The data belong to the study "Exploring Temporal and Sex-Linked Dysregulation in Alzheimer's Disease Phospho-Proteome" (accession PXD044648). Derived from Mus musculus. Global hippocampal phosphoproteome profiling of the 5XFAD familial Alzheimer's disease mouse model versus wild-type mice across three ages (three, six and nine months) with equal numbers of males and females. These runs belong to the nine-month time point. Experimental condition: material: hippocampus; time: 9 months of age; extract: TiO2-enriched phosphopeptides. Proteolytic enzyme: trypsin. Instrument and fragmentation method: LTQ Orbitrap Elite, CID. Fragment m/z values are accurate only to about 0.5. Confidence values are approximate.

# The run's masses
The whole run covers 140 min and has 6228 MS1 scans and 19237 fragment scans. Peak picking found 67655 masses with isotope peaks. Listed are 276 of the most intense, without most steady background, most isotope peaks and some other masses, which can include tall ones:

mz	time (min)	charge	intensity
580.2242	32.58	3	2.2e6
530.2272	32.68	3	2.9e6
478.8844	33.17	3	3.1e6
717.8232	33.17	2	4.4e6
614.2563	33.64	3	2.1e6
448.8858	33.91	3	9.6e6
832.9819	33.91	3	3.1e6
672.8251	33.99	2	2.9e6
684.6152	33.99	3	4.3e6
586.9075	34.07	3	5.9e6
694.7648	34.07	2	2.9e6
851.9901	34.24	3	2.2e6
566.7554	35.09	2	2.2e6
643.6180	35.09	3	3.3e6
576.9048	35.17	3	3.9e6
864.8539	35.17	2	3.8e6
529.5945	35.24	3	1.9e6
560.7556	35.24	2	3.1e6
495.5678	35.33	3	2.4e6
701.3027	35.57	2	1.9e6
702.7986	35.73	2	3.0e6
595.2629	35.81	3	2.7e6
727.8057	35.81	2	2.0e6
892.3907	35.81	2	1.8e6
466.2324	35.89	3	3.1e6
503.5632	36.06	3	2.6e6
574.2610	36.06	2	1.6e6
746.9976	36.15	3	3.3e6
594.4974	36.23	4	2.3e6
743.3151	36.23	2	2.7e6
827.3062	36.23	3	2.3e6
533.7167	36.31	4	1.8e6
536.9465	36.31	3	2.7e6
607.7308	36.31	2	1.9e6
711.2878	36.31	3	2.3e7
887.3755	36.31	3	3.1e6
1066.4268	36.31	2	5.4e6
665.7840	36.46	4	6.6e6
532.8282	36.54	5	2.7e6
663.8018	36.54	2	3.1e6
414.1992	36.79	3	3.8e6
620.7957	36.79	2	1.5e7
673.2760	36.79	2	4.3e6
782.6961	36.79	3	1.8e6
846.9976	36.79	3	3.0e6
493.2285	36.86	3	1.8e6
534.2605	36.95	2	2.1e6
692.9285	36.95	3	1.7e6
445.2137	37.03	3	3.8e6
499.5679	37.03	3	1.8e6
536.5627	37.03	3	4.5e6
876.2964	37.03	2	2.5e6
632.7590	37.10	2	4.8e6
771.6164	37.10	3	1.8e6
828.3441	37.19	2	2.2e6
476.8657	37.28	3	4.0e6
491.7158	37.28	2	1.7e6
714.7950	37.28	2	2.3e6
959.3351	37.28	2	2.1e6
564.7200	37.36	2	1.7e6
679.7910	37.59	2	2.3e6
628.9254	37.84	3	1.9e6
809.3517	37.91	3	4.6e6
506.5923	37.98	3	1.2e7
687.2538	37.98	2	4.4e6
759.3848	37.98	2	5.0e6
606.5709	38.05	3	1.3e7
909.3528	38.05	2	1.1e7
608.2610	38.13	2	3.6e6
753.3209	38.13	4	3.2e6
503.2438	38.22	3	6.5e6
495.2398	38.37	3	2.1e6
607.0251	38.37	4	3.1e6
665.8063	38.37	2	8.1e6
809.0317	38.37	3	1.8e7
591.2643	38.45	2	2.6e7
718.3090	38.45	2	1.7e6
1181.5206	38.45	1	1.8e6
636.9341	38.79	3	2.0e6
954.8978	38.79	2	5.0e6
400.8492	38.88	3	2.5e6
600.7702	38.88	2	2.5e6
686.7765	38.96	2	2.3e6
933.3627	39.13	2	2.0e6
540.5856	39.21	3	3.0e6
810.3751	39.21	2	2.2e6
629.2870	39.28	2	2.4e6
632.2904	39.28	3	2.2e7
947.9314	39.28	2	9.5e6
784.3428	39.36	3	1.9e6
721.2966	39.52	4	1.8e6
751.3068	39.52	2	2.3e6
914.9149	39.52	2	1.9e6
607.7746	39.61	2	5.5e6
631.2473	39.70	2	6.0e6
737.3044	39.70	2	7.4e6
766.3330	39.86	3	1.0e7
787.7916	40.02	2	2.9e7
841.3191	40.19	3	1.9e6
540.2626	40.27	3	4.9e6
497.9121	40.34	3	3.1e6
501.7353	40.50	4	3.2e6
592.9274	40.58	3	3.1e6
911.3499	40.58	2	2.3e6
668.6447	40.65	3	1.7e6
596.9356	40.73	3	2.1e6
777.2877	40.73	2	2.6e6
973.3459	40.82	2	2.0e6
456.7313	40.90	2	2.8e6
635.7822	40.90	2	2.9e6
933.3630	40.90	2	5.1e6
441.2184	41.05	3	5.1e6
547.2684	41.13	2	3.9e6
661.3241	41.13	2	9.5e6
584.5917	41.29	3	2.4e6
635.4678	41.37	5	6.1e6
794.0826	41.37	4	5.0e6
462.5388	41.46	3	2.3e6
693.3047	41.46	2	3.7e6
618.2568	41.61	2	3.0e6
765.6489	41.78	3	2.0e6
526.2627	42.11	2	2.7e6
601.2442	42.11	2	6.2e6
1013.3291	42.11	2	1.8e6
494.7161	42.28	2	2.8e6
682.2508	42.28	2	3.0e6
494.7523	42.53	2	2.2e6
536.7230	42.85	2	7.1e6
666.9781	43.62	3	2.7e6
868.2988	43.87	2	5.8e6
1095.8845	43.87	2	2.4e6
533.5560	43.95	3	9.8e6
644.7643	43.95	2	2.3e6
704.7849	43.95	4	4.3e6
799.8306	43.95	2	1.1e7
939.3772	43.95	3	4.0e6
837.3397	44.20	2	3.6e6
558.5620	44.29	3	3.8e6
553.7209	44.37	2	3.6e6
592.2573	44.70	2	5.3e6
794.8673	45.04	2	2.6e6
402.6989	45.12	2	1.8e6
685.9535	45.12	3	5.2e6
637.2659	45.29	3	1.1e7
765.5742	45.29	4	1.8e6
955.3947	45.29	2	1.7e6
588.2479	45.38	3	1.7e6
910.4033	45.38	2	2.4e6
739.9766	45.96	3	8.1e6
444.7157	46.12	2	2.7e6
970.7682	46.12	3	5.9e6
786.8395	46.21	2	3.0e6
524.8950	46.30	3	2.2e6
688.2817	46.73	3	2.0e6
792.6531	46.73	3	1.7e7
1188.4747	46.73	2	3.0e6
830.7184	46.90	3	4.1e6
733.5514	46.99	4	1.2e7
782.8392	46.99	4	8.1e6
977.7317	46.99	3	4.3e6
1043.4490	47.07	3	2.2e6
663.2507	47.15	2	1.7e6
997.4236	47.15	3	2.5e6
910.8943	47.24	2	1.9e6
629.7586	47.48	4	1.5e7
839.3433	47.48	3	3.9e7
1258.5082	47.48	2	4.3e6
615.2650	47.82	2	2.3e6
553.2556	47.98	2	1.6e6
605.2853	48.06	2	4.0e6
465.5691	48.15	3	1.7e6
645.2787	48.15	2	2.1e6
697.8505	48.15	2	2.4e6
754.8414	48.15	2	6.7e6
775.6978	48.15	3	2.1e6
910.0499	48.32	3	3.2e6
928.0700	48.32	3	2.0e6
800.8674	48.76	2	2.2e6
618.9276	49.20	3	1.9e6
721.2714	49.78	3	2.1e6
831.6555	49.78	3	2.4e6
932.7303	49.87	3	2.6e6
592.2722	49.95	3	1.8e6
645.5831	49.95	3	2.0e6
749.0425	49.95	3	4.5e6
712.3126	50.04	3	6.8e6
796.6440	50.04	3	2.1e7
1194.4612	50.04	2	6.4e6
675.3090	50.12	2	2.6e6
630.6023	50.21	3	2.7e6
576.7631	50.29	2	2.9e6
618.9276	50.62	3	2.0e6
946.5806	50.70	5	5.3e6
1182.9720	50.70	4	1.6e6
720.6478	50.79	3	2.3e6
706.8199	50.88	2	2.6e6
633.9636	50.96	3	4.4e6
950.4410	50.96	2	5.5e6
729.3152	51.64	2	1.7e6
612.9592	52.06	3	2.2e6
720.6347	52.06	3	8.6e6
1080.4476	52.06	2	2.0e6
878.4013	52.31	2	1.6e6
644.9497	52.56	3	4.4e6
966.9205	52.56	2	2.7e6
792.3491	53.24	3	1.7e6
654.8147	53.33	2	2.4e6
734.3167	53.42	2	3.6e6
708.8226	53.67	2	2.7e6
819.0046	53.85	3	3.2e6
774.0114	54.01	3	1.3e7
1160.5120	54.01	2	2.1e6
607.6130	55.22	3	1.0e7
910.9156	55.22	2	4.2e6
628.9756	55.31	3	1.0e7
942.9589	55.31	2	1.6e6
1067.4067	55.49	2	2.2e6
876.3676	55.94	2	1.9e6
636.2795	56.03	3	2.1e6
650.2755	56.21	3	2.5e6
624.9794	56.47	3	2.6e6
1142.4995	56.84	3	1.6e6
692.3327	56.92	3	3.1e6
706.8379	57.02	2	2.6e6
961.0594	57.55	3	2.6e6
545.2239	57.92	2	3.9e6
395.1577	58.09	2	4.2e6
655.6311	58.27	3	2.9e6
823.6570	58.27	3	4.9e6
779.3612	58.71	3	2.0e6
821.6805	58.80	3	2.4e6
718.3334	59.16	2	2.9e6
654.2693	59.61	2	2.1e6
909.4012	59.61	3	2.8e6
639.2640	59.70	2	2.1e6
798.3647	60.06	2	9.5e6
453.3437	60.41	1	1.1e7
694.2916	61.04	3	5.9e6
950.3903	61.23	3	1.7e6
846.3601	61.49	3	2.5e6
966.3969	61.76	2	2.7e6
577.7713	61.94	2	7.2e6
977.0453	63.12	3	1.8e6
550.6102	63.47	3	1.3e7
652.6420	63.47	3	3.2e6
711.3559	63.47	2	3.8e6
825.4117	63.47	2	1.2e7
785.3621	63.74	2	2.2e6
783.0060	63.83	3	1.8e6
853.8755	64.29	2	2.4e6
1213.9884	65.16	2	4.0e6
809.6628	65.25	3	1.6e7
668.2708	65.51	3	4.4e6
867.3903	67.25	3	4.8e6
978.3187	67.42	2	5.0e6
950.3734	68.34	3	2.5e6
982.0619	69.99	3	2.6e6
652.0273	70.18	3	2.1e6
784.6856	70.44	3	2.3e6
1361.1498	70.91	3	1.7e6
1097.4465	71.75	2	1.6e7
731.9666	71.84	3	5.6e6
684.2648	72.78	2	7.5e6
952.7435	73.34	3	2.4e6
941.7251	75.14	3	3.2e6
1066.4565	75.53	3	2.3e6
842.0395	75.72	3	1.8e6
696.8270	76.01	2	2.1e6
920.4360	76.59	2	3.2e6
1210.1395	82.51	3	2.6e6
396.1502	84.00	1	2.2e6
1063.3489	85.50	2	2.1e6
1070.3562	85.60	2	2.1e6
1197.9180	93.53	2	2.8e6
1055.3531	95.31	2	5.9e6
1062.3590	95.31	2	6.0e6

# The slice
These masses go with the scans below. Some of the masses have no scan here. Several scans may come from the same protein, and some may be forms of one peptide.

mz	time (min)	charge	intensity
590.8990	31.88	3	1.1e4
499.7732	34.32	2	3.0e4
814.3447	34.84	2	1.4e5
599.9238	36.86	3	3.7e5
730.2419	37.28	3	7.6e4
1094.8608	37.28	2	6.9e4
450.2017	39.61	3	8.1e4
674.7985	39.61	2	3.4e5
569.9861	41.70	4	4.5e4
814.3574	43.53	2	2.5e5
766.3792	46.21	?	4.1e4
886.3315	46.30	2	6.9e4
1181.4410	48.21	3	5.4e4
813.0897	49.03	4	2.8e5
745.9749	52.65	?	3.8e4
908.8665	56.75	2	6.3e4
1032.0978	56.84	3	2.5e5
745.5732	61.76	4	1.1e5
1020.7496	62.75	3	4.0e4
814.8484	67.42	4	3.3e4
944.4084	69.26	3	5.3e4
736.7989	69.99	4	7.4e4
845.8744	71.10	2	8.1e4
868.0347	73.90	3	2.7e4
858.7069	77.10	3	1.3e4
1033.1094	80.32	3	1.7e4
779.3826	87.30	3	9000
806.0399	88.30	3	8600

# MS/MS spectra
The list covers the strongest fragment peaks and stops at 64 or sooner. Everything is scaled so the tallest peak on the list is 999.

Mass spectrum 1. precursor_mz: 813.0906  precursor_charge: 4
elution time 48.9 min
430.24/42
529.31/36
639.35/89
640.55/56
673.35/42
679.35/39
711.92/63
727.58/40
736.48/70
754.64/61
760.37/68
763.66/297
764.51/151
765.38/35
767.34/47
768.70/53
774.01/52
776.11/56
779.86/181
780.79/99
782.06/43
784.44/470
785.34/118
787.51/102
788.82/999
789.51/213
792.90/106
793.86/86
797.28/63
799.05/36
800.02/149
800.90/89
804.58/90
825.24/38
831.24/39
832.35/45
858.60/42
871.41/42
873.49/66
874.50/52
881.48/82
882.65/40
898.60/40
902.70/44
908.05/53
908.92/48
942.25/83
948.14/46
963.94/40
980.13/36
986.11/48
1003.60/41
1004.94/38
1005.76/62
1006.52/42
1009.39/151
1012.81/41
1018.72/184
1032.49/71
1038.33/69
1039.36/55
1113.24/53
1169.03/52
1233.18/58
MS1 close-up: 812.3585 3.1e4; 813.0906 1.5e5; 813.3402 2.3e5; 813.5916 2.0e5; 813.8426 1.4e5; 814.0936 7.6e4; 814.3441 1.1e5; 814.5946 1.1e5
Fragment matches:
430.24 → y_4
529.31 → y_5
873.49 → y_8
1004.94 → y_17^2+
639.35 → b_6
767.34 → b_7
898.60 → y_16-H3PO4^2+
1009.39 → b_17^2+ or y_26^3+
788.82 → p-H3PO4^4+
Peptide matches:
1. HSSDVLKEESEDDQNHS(ph)DEDNTEVSPVK: 0.80
2. HSSDVLKEESEDDQNHSDEDNT(ph)EVSPVK: 0.05
3. HSSDVLKEES(ph)EDDQNHSDEDNTEVSPVK: 0.05
Same sequence; the site is what is uncertain.
From: Ras-specific guanine nucleotide-releasing factor 1 (Rasgrf1, P27671)

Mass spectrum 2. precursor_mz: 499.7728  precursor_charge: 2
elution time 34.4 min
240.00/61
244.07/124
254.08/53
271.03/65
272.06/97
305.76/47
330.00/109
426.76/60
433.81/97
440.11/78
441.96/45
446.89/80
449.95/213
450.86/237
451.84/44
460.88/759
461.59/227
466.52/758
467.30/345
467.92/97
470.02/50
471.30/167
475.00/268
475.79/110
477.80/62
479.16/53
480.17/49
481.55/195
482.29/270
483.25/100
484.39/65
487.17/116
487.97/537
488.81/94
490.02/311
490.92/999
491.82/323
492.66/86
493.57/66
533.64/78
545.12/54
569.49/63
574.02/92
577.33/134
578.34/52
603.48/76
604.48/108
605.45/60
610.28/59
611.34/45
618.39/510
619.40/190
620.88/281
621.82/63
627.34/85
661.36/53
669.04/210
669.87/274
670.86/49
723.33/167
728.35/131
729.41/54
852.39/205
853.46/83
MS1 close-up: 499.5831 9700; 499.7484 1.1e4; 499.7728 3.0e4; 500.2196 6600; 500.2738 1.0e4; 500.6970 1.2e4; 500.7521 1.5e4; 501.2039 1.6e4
Fragment matches:
723.33 → b_6
852.39 → b_7
240.00 → b_2-H2O
577.33 → b_5-H2O
490.92 → p-H2O^2+
853.46 → b_7 isotope
Peptide matches:
1. RTAHEKEK: 0.65
2. NRPGNALEK: 0.10
The evidence is split between these peptides.
From: Upstream-binding protein 1 (Ubp1, Q811S7), if the peptide is right

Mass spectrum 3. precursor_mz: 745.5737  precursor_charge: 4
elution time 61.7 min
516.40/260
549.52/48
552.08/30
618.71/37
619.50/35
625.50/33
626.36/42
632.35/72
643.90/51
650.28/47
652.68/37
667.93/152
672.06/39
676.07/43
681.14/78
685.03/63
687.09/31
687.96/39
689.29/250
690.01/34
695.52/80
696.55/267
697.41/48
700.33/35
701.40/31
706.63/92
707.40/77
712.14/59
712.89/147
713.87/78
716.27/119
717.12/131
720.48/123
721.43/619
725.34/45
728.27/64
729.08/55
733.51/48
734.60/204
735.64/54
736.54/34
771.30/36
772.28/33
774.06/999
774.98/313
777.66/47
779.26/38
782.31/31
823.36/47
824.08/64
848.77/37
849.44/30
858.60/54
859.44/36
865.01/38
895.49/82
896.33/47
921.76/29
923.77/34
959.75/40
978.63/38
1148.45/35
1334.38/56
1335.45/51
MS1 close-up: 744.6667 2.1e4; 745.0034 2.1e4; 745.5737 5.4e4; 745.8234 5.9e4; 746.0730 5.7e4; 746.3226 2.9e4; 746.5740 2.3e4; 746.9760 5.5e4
Fragment matches:
626.36 → y_6
725.34 → y_13^2+
774.06 → y_14^2+
516.40 → y_14^3+
823.36 → y_15^2+
734.60 → y_20^3+
650.28 → b_6
779.26 → b_7
1334.38 → b_12
667.93 → b_12^2+
895.49 → b_17-H3PO4^2+ or y_24^3+
721.43 → p-H3PO4^4+
Peptide matches:
1. AGS(ph)PEQEPEEEAVPELDHESIGGHEAR: 0.90
From: Monocarboxylate transporter 3 (Slc16a8, O35308)

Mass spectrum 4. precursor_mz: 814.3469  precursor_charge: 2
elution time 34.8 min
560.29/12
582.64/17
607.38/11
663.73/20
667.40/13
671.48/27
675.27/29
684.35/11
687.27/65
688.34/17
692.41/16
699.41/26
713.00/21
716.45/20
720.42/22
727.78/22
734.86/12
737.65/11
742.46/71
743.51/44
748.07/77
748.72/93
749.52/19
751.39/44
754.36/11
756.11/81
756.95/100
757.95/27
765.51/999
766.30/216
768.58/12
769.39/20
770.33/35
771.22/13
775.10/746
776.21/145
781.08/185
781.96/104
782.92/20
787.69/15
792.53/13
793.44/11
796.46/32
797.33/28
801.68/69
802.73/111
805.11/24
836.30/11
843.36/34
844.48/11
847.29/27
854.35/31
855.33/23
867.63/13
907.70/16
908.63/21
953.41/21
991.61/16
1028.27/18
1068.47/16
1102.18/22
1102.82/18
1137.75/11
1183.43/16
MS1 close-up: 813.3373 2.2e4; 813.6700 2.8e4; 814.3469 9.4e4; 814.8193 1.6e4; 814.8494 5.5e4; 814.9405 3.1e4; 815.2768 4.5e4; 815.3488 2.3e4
Fragment matches:
687.27 → y_6
854.35 → y_7
953.41 → y_8
720.42 → y_13^2+
675.27 → b_7
671.48 → y_13-H3PO4^2+
843.36 → b_9-H3PO4
663.73 → b_13-H3PO4^2+
756.11 → y_7-H3PO4 or b_8-H2O
765.51 → p-H3PO4^2+
688.34 → y_6 isotope
844.48 → b_9-H3PO4 isotope
Peptide matches:
1. TSGAKDDVS(ph)PEEQGK: 0.99
From: Paralemmin-3 (Palm3, A2TJV2)

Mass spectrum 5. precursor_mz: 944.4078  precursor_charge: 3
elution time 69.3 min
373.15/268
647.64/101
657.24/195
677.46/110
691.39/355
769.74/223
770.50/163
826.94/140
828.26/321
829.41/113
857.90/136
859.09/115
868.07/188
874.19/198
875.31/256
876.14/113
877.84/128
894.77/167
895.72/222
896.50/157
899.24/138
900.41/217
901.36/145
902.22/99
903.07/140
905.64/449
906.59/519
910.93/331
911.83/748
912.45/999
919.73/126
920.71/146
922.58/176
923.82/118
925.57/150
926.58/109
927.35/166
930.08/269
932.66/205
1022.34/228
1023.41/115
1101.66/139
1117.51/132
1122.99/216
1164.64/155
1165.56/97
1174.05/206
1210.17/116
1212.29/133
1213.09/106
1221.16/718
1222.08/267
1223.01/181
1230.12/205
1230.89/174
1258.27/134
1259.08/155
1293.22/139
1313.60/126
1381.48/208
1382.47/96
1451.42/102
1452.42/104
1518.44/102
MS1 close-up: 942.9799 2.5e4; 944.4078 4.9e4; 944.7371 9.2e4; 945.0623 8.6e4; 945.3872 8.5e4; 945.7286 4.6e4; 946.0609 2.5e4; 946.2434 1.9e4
Fragment matches:
373.15 → y_3
1117.51 → y_10
1313.60 → y_12
657.24 → y_12^2+
826.94 → y_15^2+
900.41 → y_16^2+
1293.22 → b_11
1518.44 → b_13
857.90 → b_15^2+
1122.99 → b_20^2+
906.59 → b_16-H2O^2+
1164.64 → b_21-H2O^2+
1221.16 → b_22-H2O^2+
911.83 → p-H3PO4^3+
Peptide matches:
1. QSSM(ox)DS(ph)EGNFNPQPVDTSNITIPEK: 0.30
2. QSS(ph)M(ox)DSEGNFNPQPVDTSNITIPEK: 0.30
3. QS(ph)SM(ox)DSEGNFNPQPVDTSNITIPEK: 0.30
Same sequence; the site is what is uncertain.
From: Ryanodine receptor 2 (Ryr2, E9Q401)

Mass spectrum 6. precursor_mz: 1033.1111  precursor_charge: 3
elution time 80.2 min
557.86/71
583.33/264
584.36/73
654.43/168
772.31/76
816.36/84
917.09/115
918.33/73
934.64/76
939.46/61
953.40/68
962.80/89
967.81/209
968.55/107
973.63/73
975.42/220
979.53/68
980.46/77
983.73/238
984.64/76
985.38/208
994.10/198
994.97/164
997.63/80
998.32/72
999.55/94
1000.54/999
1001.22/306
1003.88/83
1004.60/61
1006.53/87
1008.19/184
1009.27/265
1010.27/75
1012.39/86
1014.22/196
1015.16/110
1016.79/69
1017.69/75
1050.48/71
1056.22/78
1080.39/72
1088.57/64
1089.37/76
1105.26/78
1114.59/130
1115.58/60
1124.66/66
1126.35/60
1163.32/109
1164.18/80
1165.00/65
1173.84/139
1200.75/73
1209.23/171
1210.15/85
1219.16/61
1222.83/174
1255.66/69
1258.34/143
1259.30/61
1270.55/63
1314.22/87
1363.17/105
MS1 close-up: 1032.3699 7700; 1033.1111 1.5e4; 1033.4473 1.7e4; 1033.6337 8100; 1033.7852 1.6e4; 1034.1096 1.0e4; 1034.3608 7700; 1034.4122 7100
Fragment matches:
583.33 → y_5
654.43 → y_6
1017.69 → y_9
1114.59 → y_10
557.86 → y_10^2+
772.31 → b_7
997.63 → b_9
1255.66 → b_11
1222.83 → b_21^2+
1258.34 → b_22^2+
1363.17 → b_24^2+
999.55 → y_9-H2O
1016.79 → y_10-H3PO4
816.36 → y_15-H3PO4^2+
979.53 → b_9-H2O
980.46 → b_9-NH3
1173.84 → b_21-H3PO4^2+
1209.23 → b_22-H3PO4^2+
1314.22 → b_24-H3PO4^2+
1000.54 → p-H3PO4^3+
584.36 → y_5 isotope
1115.58 → y_10 isotope
Peptide matches:
1. EMAPQSQPQEELEMGS(ph)MPS(ph)PVAPLPTR: 0.90
From: Potassium voltage-gated channel subfamily B member 1 (Kcnb1, Q03717)

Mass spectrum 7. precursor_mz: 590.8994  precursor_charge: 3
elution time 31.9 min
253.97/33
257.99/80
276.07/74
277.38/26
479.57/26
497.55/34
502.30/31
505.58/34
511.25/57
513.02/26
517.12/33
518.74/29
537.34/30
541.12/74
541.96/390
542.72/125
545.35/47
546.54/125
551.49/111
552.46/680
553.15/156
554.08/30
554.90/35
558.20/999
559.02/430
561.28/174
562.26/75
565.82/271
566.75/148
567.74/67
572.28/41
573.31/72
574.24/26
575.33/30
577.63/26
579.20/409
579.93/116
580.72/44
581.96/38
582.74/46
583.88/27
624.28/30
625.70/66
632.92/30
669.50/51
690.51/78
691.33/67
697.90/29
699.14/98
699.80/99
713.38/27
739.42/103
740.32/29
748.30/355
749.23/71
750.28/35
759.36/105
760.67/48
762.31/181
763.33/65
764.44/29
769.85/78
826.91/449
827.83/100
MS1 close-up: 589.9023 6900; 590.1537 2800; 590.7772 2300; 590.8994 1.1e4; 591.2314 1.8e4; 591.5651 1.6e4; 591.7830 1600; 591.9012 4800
Fragment matches:
276.07 → y_2
759.36 → y_12^2+
748.30 → b_12^2+
699.14 → b_12-H3PO4^2+
739.42 → b_12-H2O^2+
579.20 → b_5-NH3 or y_9-H2O^2+
558.20 → p-H3PO4^3+
Peptide matches:
1. RPARDS(ph)EEEDDDEK: 0.95
From: Transmembrane protein 132D (Tmem132d, Q76HP3)

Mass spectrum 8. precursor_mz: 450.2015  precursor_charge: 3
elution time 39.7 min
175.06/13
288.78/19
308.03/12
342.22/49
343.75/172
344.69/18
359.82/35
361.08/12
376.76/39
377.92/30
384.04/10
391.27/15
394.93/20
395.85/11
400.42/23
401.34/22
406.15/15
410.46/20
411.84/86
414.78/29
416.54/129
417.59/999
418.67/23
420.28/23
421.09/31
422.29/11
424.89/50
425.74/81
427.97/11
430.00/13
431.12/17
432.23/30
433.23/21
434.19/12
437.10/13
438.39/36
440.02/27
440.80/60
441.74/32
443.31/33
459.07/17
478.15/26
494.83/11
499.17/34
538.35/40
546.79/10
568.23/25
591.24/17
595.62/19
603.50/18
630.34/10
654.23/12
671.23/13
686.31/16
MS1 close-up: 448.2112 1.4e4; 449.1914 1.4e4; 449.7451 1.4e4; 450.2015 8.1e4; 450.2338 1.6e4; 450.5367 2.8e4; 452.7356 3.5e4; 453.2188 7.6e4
Fragment matches:
342.22 → y_6^2+
425.74 → y_7^2+
538.35 → y_9^2+
499.17 → b_5
376.76 → y_7-H3PO4^2+
416.54 → y_7-H2O^2+
440.80 → y_8-H3PO4^2+
417.59 → p-H3PO4^3+
Peptide matches:
1. ASDPQS(ph)PPQVSR: 0.98
From: Serine/threonine-protein kinase TAO1 (Taok1, Q5F2E8)

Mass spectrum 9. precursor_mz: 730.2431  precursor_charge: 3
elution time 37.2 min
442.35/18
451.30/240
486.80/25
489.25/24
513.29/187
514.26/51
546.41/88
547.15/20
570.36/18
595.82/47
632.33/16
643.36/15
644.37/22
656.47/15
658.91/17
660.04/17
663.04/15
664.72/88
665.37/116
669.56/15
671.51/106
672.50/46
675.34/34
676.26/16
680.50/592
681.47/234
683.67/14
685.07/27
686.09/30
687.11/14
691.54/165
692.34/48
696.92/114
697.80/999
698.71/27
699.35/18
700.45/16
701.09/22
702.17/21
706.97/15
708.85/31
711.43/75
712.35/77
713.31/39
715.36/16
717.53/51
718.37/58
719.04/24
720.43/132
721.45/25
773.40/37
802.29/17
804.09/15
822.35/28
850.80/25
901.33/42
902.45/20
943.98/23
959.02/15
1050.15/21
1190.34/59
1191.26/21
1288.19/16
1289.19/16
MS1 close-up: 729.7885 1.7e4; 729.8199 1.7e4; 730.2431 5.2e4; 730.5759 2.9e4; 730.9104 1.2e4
Fragment matches:
489.25 → y_5
546.41 → y_6
675.34 → y_7
901.33 → y_9
451.30 → y_9^2+
486.80 → y_10^2+
1050.15 → b_8
822.35 → b_13^2+
850.80 → b_14^2+
1190.34 → b_10-H3PO4
595.82 → b_10-H3PO4^2+
644.37 → b_11-H3PO4^2+
708.85 → b_12-H3PO4^2+
773.40 → b_13-H3PO4^2+
697.80 → p-H3PO4^3+
676.26 → y_7 isotope
902.45 → y_9 isotope
1191.26 → b_10-H3PO4 isotope
Peptide matches:
1. RES(ph)DES(ph)GES(ph)APEEGGEGAR: 0.90
From: Autophagy-related protein 9A (Atg9a, Q68FE2)

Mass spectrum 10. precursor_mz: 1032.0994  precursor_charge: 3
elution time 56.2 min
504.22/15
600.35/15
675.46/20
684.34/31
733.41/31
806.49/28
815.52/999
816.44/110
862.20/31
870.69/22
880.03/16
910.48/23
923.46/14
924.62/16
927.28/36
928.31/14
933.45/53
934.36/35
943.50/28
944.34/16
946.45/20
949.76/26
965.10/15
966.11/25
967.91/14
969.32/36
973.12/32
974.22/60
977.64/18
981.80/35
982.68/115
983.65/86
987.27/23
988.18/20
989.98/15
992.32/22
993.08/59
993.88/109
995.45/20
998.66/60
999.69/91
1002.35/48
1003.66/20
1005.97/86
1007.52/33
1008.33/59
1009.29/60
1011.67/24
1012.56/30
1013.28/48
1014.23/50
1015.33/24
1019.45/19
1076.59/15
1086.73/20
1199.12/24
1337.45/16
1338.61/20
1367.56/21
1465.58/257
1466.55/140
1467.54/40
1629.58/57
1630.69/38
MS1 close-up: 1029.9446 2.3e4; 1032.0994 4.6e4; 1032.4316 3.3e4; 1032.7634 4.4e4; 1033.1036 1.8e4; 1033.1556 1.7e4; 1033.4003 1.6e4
Fragment matches:
862.20 → y_7
1629.58 → y_14
815.52 → y_14^2+
1199.12 → y_21^2+
910.48 → b_8
1465.58 → b_13
600.35 → b_6-H3PO4
1008.33 → b_9-NH3
1367.56 → b_13-H3PO4
684.34 → b_13-H3PO4^2+
999.69 → p-H3PO4^3+
1466.55 → b_13 isotope
1630.69 → y_14 isotope
Peptide matches:
1. TS(ph)RGSEPDDAQLQPPEDDDVNEDTVER: 0.40
2. TSRGS(ph)EPDDAQLQPPEDDDVNEDTVER: 0.40
3. T(ph)SRGSEPDDAQLQPPEDDDVNEDTVER: 0.10
Same sequence; the site is what is uncertain.
From: RELT-like protein 2 (Rell2, Q8BRJ3)

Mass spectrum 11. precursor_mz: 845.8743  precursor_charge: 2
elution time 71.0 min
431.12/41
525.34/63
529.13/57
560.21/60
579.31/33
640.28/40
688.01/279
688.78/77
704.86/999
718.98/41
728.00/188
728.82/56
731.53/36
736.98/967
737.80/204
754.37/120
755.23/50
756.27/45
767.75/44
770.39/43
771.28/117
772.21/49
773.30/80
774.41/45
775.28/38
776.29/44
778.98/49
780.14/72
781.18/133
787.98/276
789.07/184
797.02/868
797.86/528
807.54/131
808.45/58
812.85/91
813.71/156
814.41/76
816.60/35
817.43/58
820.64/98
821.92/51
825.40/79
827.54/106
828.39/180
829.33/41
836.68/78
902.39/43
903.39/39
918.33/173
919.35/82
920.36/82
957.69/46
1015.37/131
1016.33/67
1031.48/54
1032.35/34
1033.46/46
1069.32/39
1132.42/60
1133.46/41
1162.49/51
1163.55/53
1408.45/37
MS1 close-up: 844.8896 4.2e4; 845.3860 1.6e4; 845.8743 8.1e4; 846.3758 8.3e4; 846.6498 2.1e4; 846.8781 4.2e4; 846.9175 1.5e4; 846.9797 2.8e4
Fragment matches:
529.13 → y_4
771.28 → y_6
918.33 → y_7
1031.48 → y_8
1132.42 → y_9
736.98 → y_12^2+
773.30 → b_7
920.36 → b_8
1033.46 → b_9
1162.49 → b_10
431.12 → y_4-H3PO4
560.21 → y_5-H3PO4
640.28 → y_5-H2O
754.37 → y_6-NH3
1163.55 → y_10-H3PO4
688.01 → y_12-H3PO4^2+
728.00 → y_12-H2O^2+
902.39 → b_8-H2O
1015.37 → b_9-H2O
797.02 → p-H3PO4^2+
772.21 → y_6 isotope
774.41 → b_7 isotope
919.35 → y_7 isotope
1032.35 → y_8 isotope
1133.46 → y_9 isotope
Peptide matches:
1. MSPNETLFLES(ph)TNK: 0.75
2. MSPNETLFLEST(ph)NK: 0.25
Same sequence; the site is what is uncertain.
From: Ras-related GTP-binding protein C (Rragc, Q99K70)

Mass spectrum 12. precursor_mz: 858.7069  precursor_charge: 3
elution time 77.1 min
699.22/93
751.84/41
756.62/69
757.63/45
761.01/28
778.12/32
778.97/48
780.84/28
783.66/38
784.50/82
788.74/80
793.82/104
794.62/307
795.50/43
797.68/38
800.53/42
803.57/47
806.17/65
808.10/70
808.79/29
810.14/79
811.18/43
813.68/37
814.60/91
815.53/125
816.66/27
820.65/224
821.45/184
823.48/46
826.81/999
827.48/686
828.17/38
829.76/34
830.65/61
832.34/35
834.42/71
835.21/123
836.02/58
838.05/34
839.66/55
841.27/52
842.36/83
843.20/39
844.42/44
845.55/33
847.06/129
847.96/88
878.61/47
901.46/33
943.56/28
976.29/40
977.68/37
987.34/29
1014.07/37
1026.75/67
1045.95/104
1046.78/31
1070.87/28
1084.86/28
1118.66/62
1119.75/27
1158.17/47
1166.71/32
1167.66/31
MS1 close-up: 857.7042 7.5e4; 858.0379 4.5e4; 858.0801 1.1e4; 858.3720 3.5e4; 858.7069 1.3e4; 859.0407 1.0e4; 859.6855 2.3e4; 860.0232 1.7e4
Fragment matches: none made
Peptide matches: no peptide assigned

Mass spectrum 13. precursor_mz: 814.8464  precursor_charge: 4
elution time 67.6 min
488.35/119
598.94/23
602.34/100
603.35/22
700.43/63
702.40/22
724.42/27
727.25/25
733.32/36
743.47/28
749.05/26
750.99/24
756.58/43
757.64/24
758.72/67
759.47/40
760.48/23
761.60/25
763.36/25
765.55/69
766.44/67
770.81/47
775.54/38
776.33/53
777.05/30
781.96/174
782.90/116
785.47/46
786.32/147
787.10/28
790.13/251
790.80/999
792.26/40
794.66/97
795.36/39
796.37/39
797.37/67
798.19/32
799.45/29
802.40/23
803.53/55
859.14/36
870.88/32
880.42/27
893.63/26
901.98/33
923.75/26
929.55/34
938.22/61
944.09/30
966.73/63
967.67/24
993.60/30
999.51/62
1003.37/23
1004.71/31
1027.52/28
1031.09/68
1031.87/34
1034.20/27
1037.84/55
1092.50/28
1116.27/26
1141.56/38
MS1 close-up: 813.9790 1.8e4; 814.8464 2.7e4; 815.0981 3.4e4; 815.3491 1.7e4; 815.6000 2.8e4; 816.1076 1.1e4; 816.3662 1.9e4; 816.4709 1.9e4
Fragment matches:
763.36 → y_6
702.40 → b_5
803.53 → b_6
488.35 → b_8^2+
794.66 → b_14^2+
602.34 → b_10^2+ or b_16^3+
790.80 → p-H3PO4^4+
Peptide matches:
1. RREFITGDVEPTDAESAWHS(ph)ENEEEDK: 0.85
2. RREFITGDVEPTDAES(ph)AWHSENEEEDK: 0.15
Same sequence; the site is what is uncertain.
From: Nucleosome assembly protein 1-like 4 (Nap1l4, Q78ZA7)

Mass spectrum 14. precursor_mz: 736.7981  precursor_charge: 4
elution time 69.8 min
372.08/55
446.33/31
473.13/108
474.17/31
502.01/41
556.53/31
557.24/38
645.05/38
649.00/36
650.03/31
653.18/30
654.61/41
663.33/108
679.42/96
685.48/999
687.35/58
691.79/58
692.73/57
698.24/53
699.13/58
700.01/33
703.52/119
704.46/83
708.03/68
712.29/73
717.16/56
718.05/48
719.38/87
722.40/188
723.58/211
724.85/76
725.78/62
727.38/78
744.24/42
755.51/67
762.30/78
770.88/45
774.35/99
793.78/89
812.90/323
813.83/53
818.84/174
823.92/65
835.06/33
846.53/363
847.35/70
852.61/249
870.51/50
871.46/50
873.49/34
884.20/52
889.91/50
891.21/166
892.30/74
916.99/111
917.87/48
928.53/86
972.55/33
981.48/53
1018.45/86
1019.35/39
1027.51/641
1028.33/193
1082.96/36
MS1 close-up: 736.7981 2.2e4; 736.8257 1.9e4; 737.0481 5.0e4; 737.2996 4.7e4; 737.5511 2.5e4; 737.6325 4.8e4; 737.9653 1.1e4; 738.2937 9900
Fragment matches:
770.88 → y_12^2+
928.53 → y_15^2+
1027.51 → y_17^2+
685.48 → y_17^3+
818.84 → y_21^3+
852.61 → y_22^3+
663.33 → b_6
762.30 → b_7
891.21 → b_8
846.53 → y_22-H2O^3+
473.13 → b_4-H2O
474.17 → b_4-H2O isotope
Peptide matches:
1. EFITGDVEPTDAESAWHS(ph)ENEEEDK: 0.70
2. EFITGDVEPTDAES(ph)AWHSENEEEDK: 0.25
Same sequence; the site is what is uncertain.
From: Nucleosome assembly protein 1-like 4 (Nap1l4, Q78ZA7)

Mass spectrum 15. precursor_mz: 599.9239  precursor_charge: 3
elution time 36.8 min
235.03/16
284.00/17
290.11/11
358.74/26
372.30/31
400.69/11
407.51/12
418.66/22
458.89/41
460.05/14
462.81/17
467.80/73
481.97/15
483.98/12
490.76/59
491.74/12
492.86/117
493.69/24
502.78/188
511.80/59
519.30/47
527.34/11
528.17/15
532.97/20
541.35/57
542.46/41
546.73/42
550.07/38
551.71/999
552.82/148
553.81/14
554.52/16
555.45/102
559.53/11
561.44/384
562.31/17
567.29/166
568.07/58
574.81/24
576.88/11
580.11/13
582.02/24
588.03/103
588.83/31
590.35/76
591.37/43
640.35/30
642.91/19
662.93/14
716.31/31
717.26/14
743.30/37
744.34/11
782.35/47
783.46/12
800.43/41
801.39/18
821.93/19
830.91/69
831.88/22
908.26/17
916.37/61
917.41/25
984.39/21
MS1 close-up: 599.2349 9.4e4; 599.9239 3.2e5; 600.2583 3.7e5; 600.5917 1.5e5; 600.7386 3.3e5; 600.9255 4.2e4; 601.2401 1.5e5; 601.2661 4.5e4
Fragment matches:
743.30 → y_7
372.30 → y_7^2+
800.43 → y_8
984.39 → y_10
492.86 → y_10^2+
830.91 → y_16^2+
716.31 → b_7-H3PO4
358.74 → b_7-H3PO4^2+
717.26 → b_7-H3PO4 isotope
744.34 → y_7 isotope
801.39 → y_8 isotope
Peptide matches:
1. HPSHSTS(ph)PSGPGDEVAR: 0.75
2. HPSHS(ph)TSPSGPGDEVAR: 0.10
3. HPS(ph)HSTSPSGPGDEVAR: 0.05
Same sequence; the site is what is uncertain.
From: Arfaptin-2 (Arfip2, Q8K221)

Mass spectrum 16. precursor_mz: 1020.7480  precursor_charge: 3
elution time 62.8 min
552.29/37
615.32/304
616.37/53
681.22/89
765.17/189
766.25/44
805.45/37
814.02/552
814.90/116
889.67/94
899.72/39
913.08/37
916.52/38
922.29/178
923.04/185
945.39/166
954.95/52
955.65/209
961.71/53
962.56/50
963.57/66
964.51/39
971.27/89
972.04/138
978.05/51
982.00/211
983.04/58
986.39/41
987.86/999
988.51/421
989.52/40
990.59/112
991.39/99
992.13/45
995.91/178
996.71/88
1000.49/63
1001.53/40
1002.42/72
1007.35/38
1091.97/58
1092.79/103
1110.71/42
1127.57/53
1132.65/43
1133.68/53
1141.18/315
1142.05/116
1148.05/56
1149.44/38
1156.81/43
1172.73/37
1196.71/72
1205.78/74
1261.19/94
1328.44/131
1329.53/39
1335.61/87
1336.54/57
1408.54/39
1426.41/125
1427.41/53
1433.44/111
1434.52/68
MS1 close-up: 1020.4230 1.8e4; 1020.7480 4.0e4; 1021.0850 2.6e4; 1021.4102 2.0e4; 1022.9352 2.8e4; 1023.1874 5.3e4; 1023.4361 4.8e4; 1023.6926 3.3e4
Fragment matches:
814.02 → y_14^2+
963.57 → y_17^2+
1092.79 → y_19^2+
1141.18 → y_20^2+
1205.78 → y_21^2+
922.29 → y_24^3+
1433.44 → b_13
1091.97 → y_20-H3PO4^2+
1156.81 → y_21-H3PO4^2+
681.22 → b_7-H3PO4
1335.61 → b_13-H3PO4
765.17 → y_13^2+ or y_14-H3PO4^2+
987.86 → p-H3PO4^3+
1336.54 → b_13-H3PO4 isotope
1434.52 → b_13 isotope
Peptide matches:
1. AGS(ph)PEQEPEEEAVPELDHES(ph)IGGHEAR with an M+1 precursor: 0.90
From: Monocarboxylate transporter 3 (Slc16a8, O35308)

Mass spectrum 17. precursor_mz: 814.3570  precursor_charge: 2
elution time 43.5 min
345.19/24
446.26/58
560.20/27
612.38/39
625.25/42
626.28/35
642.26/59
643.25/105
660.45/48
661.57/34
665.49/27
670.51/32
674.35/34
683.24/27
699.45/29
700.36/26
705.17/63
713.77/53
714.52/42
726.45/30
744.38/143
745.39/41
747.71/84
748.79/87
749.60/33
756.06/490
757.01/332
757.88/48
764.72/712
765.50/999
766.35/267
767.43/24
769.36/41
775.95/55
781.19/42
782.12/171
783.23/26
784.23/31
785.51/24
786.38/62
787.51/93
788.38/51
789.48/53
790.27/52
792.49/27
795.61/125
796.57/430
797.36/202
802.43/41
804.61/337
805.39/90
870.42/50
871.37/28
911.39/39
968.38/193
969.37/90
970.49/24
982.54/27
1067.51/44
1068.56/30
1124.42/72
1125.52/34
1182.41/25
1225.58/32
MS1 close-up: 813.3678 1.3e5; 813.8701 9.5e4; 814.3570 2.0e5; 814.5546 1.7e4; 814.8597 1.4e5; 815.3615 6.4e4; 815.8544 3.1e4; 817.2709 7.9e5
Fragment matches:
345.19 → y_3
446.26 → y_4
560.20 → y_5
744.38 → y_7
911.39 → y_8
968.38 → y_9
1067.51 → y_10
1124.42 → y_11
1225.58 → y_12
660.45 → b_7
1182.41 → b_12
726.45 → y_7-H2O
870.42 → y_9-H3PO4
642.26 → b_7-H2O
643.25 → b_7-NH3
786.38 → b_9-H3PO4
765.50 → p-H3PO4^2+
745.39 → y_7 isotope
871.37 → y_9-H3PO4 isotope
1125.52 → y_11 isotope
Peptide matches:
1. NSSNTGVGS(ph)PSNTIGR: 0.90
2. NSSNTGVGSPS(ph)NTIGR: 0.05
Same sequence; the site is what is uncertain.
From: CLIP-associating protein 1 (Clasp1, A5D6Q8)

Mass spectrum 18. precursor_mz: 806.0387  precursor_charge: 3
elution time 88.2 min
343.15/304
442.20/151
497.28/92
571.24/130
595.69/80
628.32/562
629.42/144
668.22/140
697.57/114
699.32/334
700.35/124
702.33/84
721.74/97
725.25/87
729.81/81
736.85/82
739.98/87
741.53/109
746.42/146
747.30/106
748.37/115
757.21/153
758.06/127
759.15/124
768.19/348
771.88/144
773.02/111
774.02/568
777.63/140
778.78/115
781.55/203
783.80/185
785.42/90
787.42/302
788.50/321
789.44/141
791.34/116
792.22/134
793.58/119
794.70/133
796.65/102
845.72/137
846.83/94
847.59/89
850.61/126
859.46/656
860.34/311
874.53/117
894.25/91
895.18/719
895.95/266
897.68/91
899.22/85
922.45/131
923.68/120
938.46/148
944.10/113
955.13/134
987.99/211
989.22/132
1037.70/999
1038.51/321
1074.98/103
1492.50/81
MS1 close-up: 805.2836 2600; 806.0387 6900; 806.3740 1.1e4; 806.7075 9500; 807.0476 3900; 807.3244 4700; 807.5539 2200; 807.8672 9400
Fragment matches:
343.15 → y_3
442.20 → y_4
571.24 → y_5
628.32 → y_6
699.32 → y_7
771.88 → y_15^2+
746.42 → b_14^2+
859.46 → b_16^2+
895.18 → b_17^2+
987.99 → b_19^2+
1037.70 → b_20^2+
697.57 → b_14-H3PO4^2+
874.53 → b_18-H3PO4^2+
629.42 → y_6 isotope
700.35 → y_7 isotope
Peptide matches:
1. T(ph)ALPTS(ph)GSSTGELELLAGEVPAR: 0.15
2. T(ph)ALPTSGS(ph)STGELELLAGEVPAR: 0.10
3. T(ph)ALPTSGSS(ph)TGELELLAGEVPAR: 0.10
4. TALPTS(ph)GSS(ph)TGELELLAGEVPAR: 0.10
Same sequence; the site is what is uncertain.
From: Epsin-1 (Epn1, Q80VP1), if the peptide is right

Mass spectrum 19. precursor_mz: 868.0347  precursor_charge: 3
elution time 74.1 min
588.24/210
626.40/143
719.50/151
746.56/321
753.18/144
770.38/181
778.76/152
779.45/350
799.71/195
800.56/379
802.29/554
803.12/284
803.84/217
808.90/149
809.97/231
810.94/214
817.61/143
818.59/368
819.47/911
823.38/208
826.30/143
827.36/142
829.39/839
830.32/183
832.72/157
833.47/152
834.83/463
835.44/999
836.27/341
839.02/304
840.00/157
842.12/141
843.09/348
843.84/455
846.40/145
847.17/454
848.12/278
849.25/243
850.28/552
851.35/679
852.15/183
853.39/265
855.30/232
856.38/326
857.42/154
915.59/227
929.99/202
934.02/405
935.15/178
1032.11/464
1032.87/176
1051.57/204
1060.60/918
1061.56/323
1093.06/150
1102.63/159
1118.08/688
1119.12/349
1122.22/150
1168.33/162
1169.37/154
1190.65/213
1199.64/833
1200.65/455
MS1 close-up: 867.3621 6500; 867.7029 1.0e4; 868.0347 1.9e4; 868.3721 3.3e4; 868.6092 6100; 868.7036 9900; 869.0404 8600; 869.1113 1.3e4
Fragment matches:
588.24 → y_6
826.30 → y_8
746.56 → y_14^2+
934.02 → y_17^2+
1032.11 → y_19^2+
1060.60 → y_20^2+
1118.08 → y_21^2+
1199.64 → y_22^2+
835.44 → p-H3PO4^3+
Peptide matches:
1. GM(ox)YDGPVFDLTTT(ph)PKGGT(ph)PAGSTR: 0.45
2. GM(ox)YDGPVFDLTTTPKGGT(ph)PAGS(ph)TR: 0.10
3. GM(ox)YDGPVFDLTT(ph)TPKGGT(ph)PAGSTR: 0.05
4. GM(ox)YDGPVFDLT(ph)TTPKGGT(ph)PAGSTR: 0.05
Same sequence; the site is what is uncertain.
From: Dihydropyrimidinase-related protein 3 (Dpysl3, Q62188), if the peptide is right

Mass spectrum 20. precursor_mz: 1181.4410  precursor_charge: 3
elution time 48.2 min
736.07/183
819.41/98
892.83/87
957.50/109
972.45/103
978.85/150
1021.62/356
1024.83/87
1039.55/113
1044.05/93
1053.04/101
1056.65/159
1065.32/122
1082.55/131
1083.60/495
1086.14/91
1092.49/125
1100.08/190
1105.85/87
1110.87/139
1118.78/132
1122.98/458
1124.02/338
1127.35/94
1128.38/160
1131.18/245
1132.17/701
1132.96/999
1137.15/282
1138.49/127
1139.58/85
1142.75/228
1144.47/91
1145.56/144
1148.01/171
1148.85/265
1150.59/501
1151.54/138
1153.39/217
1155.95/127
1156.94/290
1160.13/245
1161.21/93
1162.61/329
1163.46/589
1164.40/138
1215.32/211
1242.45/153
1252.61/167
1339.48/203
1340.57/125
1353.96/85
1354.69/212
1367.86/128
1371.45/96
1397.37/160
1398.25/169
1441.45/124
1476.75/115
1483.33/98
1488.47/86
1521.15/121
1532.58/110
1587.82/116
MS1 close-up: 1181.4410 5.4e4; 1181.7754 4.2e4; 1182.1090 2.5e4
Fragment matches:
819.41 → y_8
1252.61 → y_12
1339.48 → y_13
736.07 → y_14^2+
892.83 → y_17^2+
957.50 → y_18^2+
1086.14 → y_20^2+
1150.59 → y_21^2+
1215.32 → y_22^2+
1441.45 → y_26^2+
1476.75 → y_27^2+
1242.45 → b_13
1371.45 → b_14
1145.56 → b_22^2+
1144.47 → b_13-H3PO4
1053.04 → b_21-H3PO4^2+
1132.17 → b_23-H3PO4^2+
1021.62 → y_10 or y_19^2+
1148.85 → p-H3PO4^3+
1340.57 → y_13 isotope
Peptide matches:
1. EGGGDSSASS(ph)PTEEEQEQGEMSAC(cam)SDEGTAQEGK with an M+1 precursor: 0.55
2. EGGGDSSAS(ph)SPTEEEQEQGEMSAC(cam)SDEGTAQEGK with an M+1 precursor: 0.10
3. EGGGDSS(ph)ASSPTEEEQEQGEMSAC(cam)SDEGTAQEGK with an M+1 precursor: 0.05
4. EGGGDSSASSPT(ph)EEEQEQGEMSAC(cam)SDEGTAQEGK with an M+1 precursor: 0.05
Same sequence; the site is what is uncertain.
From: MARCKS-related protein (Marcksl1, P28667)

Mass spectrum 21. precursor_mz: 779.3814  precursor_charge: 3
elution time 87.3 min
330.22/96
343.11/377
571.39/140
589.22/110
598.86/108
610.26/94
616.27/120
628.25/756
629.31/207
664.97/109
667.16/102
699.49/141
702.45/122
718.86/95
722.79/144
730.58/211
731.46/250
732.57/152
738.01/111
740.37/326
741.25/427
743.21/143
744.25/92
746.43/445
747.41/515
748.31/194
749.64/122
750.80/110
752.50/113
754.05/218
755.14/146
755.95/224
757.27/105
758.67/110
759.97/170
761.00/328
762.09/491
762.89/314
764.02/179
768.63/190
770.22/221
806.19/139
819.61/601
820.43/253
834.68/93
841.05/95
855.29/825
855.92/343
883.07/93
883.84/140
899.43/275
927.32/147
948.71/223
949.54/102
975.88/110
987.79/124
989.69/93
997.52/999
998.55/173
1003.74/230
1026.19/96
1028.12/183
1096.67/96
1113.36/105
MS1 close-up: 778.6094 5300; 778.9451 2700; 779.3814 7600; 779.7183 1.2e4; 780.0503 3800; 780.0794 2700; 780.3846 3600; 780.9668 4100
Fragment matches:
343.11 → y_3
571.39 → y_5
628.25 → y_6
699.49 → y_7
927.32 → y_18^2+
1026.19 → y_20^2+
819.61 → b_16^2+
855.29 → b_17^2+
997.52 → b_20^2+
948.71 → b_20-H3PO4^2+
610.26 → b_7-H3PO4 or y_6-H2O
806.19 → b_17-H3PO4^2+ or y_16-H2O^2+
834.68 → b_18-H3PO4^2+ or y_17-H2O^2+
746.43 → p-H3PO4^3+
629.31 → y_6 isotope
Peptide matches:
1. TALPTS(ph)GSSTGELELLAGEVPAR: 0.35
2. TALPT(ph)SGSSTGELELLAGEVPAR: 0.15
3. T(ph)ALPTSGSSTGELELLAGEVPAR: 0.15
4. TALPTSGSST(ph)GELELLAGEVPAR: 0.10
Same sequence; the site is what is uncertain.
From: Epsin-1 (Epn1, Q80VP1), if the peptide is right

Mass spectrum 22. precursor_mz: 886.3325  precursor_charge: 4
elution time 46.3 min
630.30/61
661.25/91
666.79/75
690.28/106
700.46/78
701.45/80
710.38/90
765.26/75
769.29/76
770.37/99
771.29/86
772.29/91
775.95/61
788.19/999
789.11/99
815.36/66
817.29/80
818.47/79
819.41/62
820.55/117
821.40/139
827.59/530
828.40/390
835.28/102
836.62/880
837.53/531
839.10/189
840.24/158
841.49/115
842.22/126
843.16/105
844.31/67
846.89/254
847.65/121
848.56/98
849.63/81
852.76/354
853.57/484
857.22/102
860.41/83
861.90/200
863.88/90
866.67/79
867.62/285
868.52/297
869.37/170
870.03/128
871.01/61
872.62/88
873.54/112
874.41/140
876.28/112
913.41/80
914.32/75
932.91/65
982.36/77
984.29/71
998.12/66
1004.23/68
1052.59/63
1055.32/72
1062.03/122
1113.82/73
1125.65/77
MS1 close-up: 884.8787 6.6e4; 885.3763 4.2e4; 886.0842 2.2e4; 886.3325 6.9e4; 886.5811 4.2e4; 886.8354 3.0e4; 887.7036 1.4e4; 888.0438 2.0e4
Fragment matches:
690.28 → y_7
932.91 → y_17^2+
661.25 → b_8
835.28 → b_10
817.29 → b_10-H2O
861.90 → p-H3PO4^4+
Peptide matches:
1. EGGGDSSASSPTEEEQEQGEMSAC(cam)S(ph)DEGTAQEGK with an M+1 precursor: 0.50
2. EGGGDSSASSPTEEEQEQGEMSAC(cam)SDEGT(ph)AQEGK with an M+1 precursor: 0.20
3. EGGGDSSASSPTEEEQEQGEMS(ph)AC(cam)SDEGTAQEGK with an M+1 precursor: 0.15
Same sequence; the site is what is uncertain.
From: MARCKS-related protein (Marcksl1, P28667)

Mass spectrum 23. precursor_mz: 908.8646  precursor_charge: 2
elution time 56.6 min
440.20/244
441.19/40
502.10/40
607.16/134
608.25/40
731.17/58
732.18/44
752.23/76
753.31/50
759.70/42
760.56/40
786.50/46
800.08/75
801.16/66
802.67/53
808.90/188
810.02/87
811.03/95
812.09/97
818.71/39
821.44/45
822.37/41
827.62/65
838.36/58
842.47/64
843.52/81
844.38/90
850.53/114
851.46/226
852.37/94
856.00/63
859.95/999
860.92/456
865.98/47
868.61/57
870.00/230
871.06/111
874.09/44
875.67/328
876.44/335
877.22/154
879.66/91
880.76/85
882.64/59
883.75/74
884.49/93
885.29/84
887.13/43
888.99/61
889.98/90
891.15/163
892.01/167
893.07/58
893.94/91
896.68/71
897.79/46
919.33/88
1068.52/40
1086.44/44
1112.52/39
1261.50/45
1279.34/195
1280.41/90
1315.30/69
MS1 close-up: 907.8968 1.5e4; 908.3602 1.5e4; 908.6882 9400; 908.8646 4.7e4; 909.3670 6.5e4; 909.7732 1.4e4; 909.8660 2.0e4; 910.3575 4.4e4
Fragment matches:
440.20 → y_4
607.16 → y_5
919.33 → y_8
1086.44 → y_9
1315.30 → y_11
752.23 → y_13^2+
808.90 → y_14^2+
502.10 → b_5
731.17 → b_7
821.44 → y_8-H3PO4
1112.52 → b_11-H3PO4
1279.34 → b_12-H3PO4
859.95 → p-H3PO4^2+
441.19 → y_4 isotope
608.25 → y_5 isotope
1280.41 → b_12-H3PO4 isotope
Peptide matches:
1. AELGMNDS(ph)PSQS(ph)PPVK: 0.95
From: Acetyl-coenzyme A synthetase, cytoplasmic (Acss2, Q9QXG4)

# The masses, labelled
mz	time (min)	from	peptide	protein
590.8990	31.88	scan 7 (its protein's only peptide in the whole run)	RPARDS(ph)EEEDDDEK	Tmem132d (rests on one peptide)
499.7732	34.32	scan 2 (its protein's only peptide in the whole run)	RTAHEKEK (uncertain)	Ubp1, if the peptide is right (rests on one peptide)
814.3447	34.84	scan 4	TSGAKDDVS(ph)PEEQGK	Palm3
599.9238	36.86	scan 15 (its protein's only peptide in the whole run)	HPSHSTS(ph)PSGPGDEVAR (site uncertain)	Arfip2 (rests on one peptide)
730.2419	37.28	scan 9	RES(ph)DES(ph)GES(ph)APEEGGEGAR	Atg9a
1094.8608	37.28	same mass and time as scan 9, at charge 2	RES(ph)DES(ph)GES(ph)APEEGGEGAR	Atg9a
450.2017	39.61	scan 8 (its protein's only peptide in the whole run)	ASDPQS(ph)PPQVSR	Taok1 (rests on one peptide)
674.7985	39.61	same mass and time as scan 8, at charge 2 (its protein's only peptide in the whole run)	ASDPQS(ph)PPQVSR	Taok1 (rests on one peptide)
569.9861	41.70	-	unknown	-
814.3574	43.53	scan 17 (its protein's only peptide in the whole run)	NSSNTGVGS(ph)PSNTIGR (site uncertain)	Clasp1 (rests on one peptide)
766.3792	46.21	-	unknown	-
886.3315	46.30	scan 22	EGGGDSSASSPTEEEQEQGEMSAC(cam)S(ph)DEGTAQEGK with an M+1 precursor (site uncertain)	Marcksl1
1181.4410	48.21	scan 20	EGGGDSSASS(ph)PTEEEQEQGEMSAC(cam)SDEGTAQEGK with an M+1 precursor (site uncertain)	Marcksl1
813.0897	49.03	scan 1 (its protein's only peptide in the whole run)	HSSDVLKEESEDDQNHS(ph)DEDNTEVSPVK (site uncertain)	Rasgrf1 (rests on one peptide)
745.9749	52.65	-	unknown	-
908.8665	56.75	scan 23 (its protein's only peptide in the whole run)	AELGMNDS(ph)PSQS(ph)PPVK	Acss2 (rests on one peptide)
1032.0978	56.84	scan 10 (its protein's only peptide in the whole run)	TS(ph)RGSEPDDAQLQPPEDDDVNEDTVER (site uncertain)	Rell2 (rests on one peptide)
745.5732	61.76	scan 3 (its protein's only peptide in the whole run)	AGS(ph)PEQEPEEEAVPELDHESIGGHEAR	Slc16a8 (rests on one peptide)
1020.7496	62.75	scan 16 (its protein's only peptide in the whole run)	AGS(ph)PEQEPEEEAVPELDHES(ph)IGGHEAR with an M+1 precursor	Slc16a8 (rests on one peptide)
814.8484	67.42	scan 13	RREFITGDVEPTDAESAWHS(ph)ENEEEDK (site uncertain)	Nap1l4
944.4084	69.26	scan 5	QSSM(ox)DS(ph)EGNFNPQPVDTSNITIPEK (site uncertain)	Ryr2
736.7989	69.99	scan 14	EFITGDVEPTDAESAWHS(ph)ENEEEDK (site uncertain)	Nap1l4
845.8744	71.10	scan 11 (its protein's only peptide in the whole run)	MSPNETLFLES(ph)TNK (site uncertain)	Rragc (rests on one peptide)
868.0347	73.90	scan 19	GM(ox)YDGPVFDLTTT(ph)PKGGT(ph)PAGSTR (only a guess)	Dpysl3, if the peptide is right
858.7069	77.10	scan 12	unknown	-
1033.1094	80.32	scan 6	EMAPQSQPQEELEMGS(ph)MPS(ph)PVAPLPTR	Kcnb1
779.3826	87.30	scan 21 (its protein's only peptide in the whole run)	TALPTS(ph)GSSTGELELLAGEVPAR (only a guess)	Epn1, if the peptide is right (rests on one peptide)
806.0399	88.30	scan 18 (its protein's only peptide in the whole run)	T(ph)ALPTS(ph)GSSTGELELLAGEVPAR (only a guess)	Epn1, if the peptide is right (rests on one peptide)

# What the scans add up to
- Scans 13 and 14: 2 peptides of Nucleosome assembly protein 1-like 4 (Nap1l4, Q78ZA7). These scans cover residues 106-132 of its 375 residues.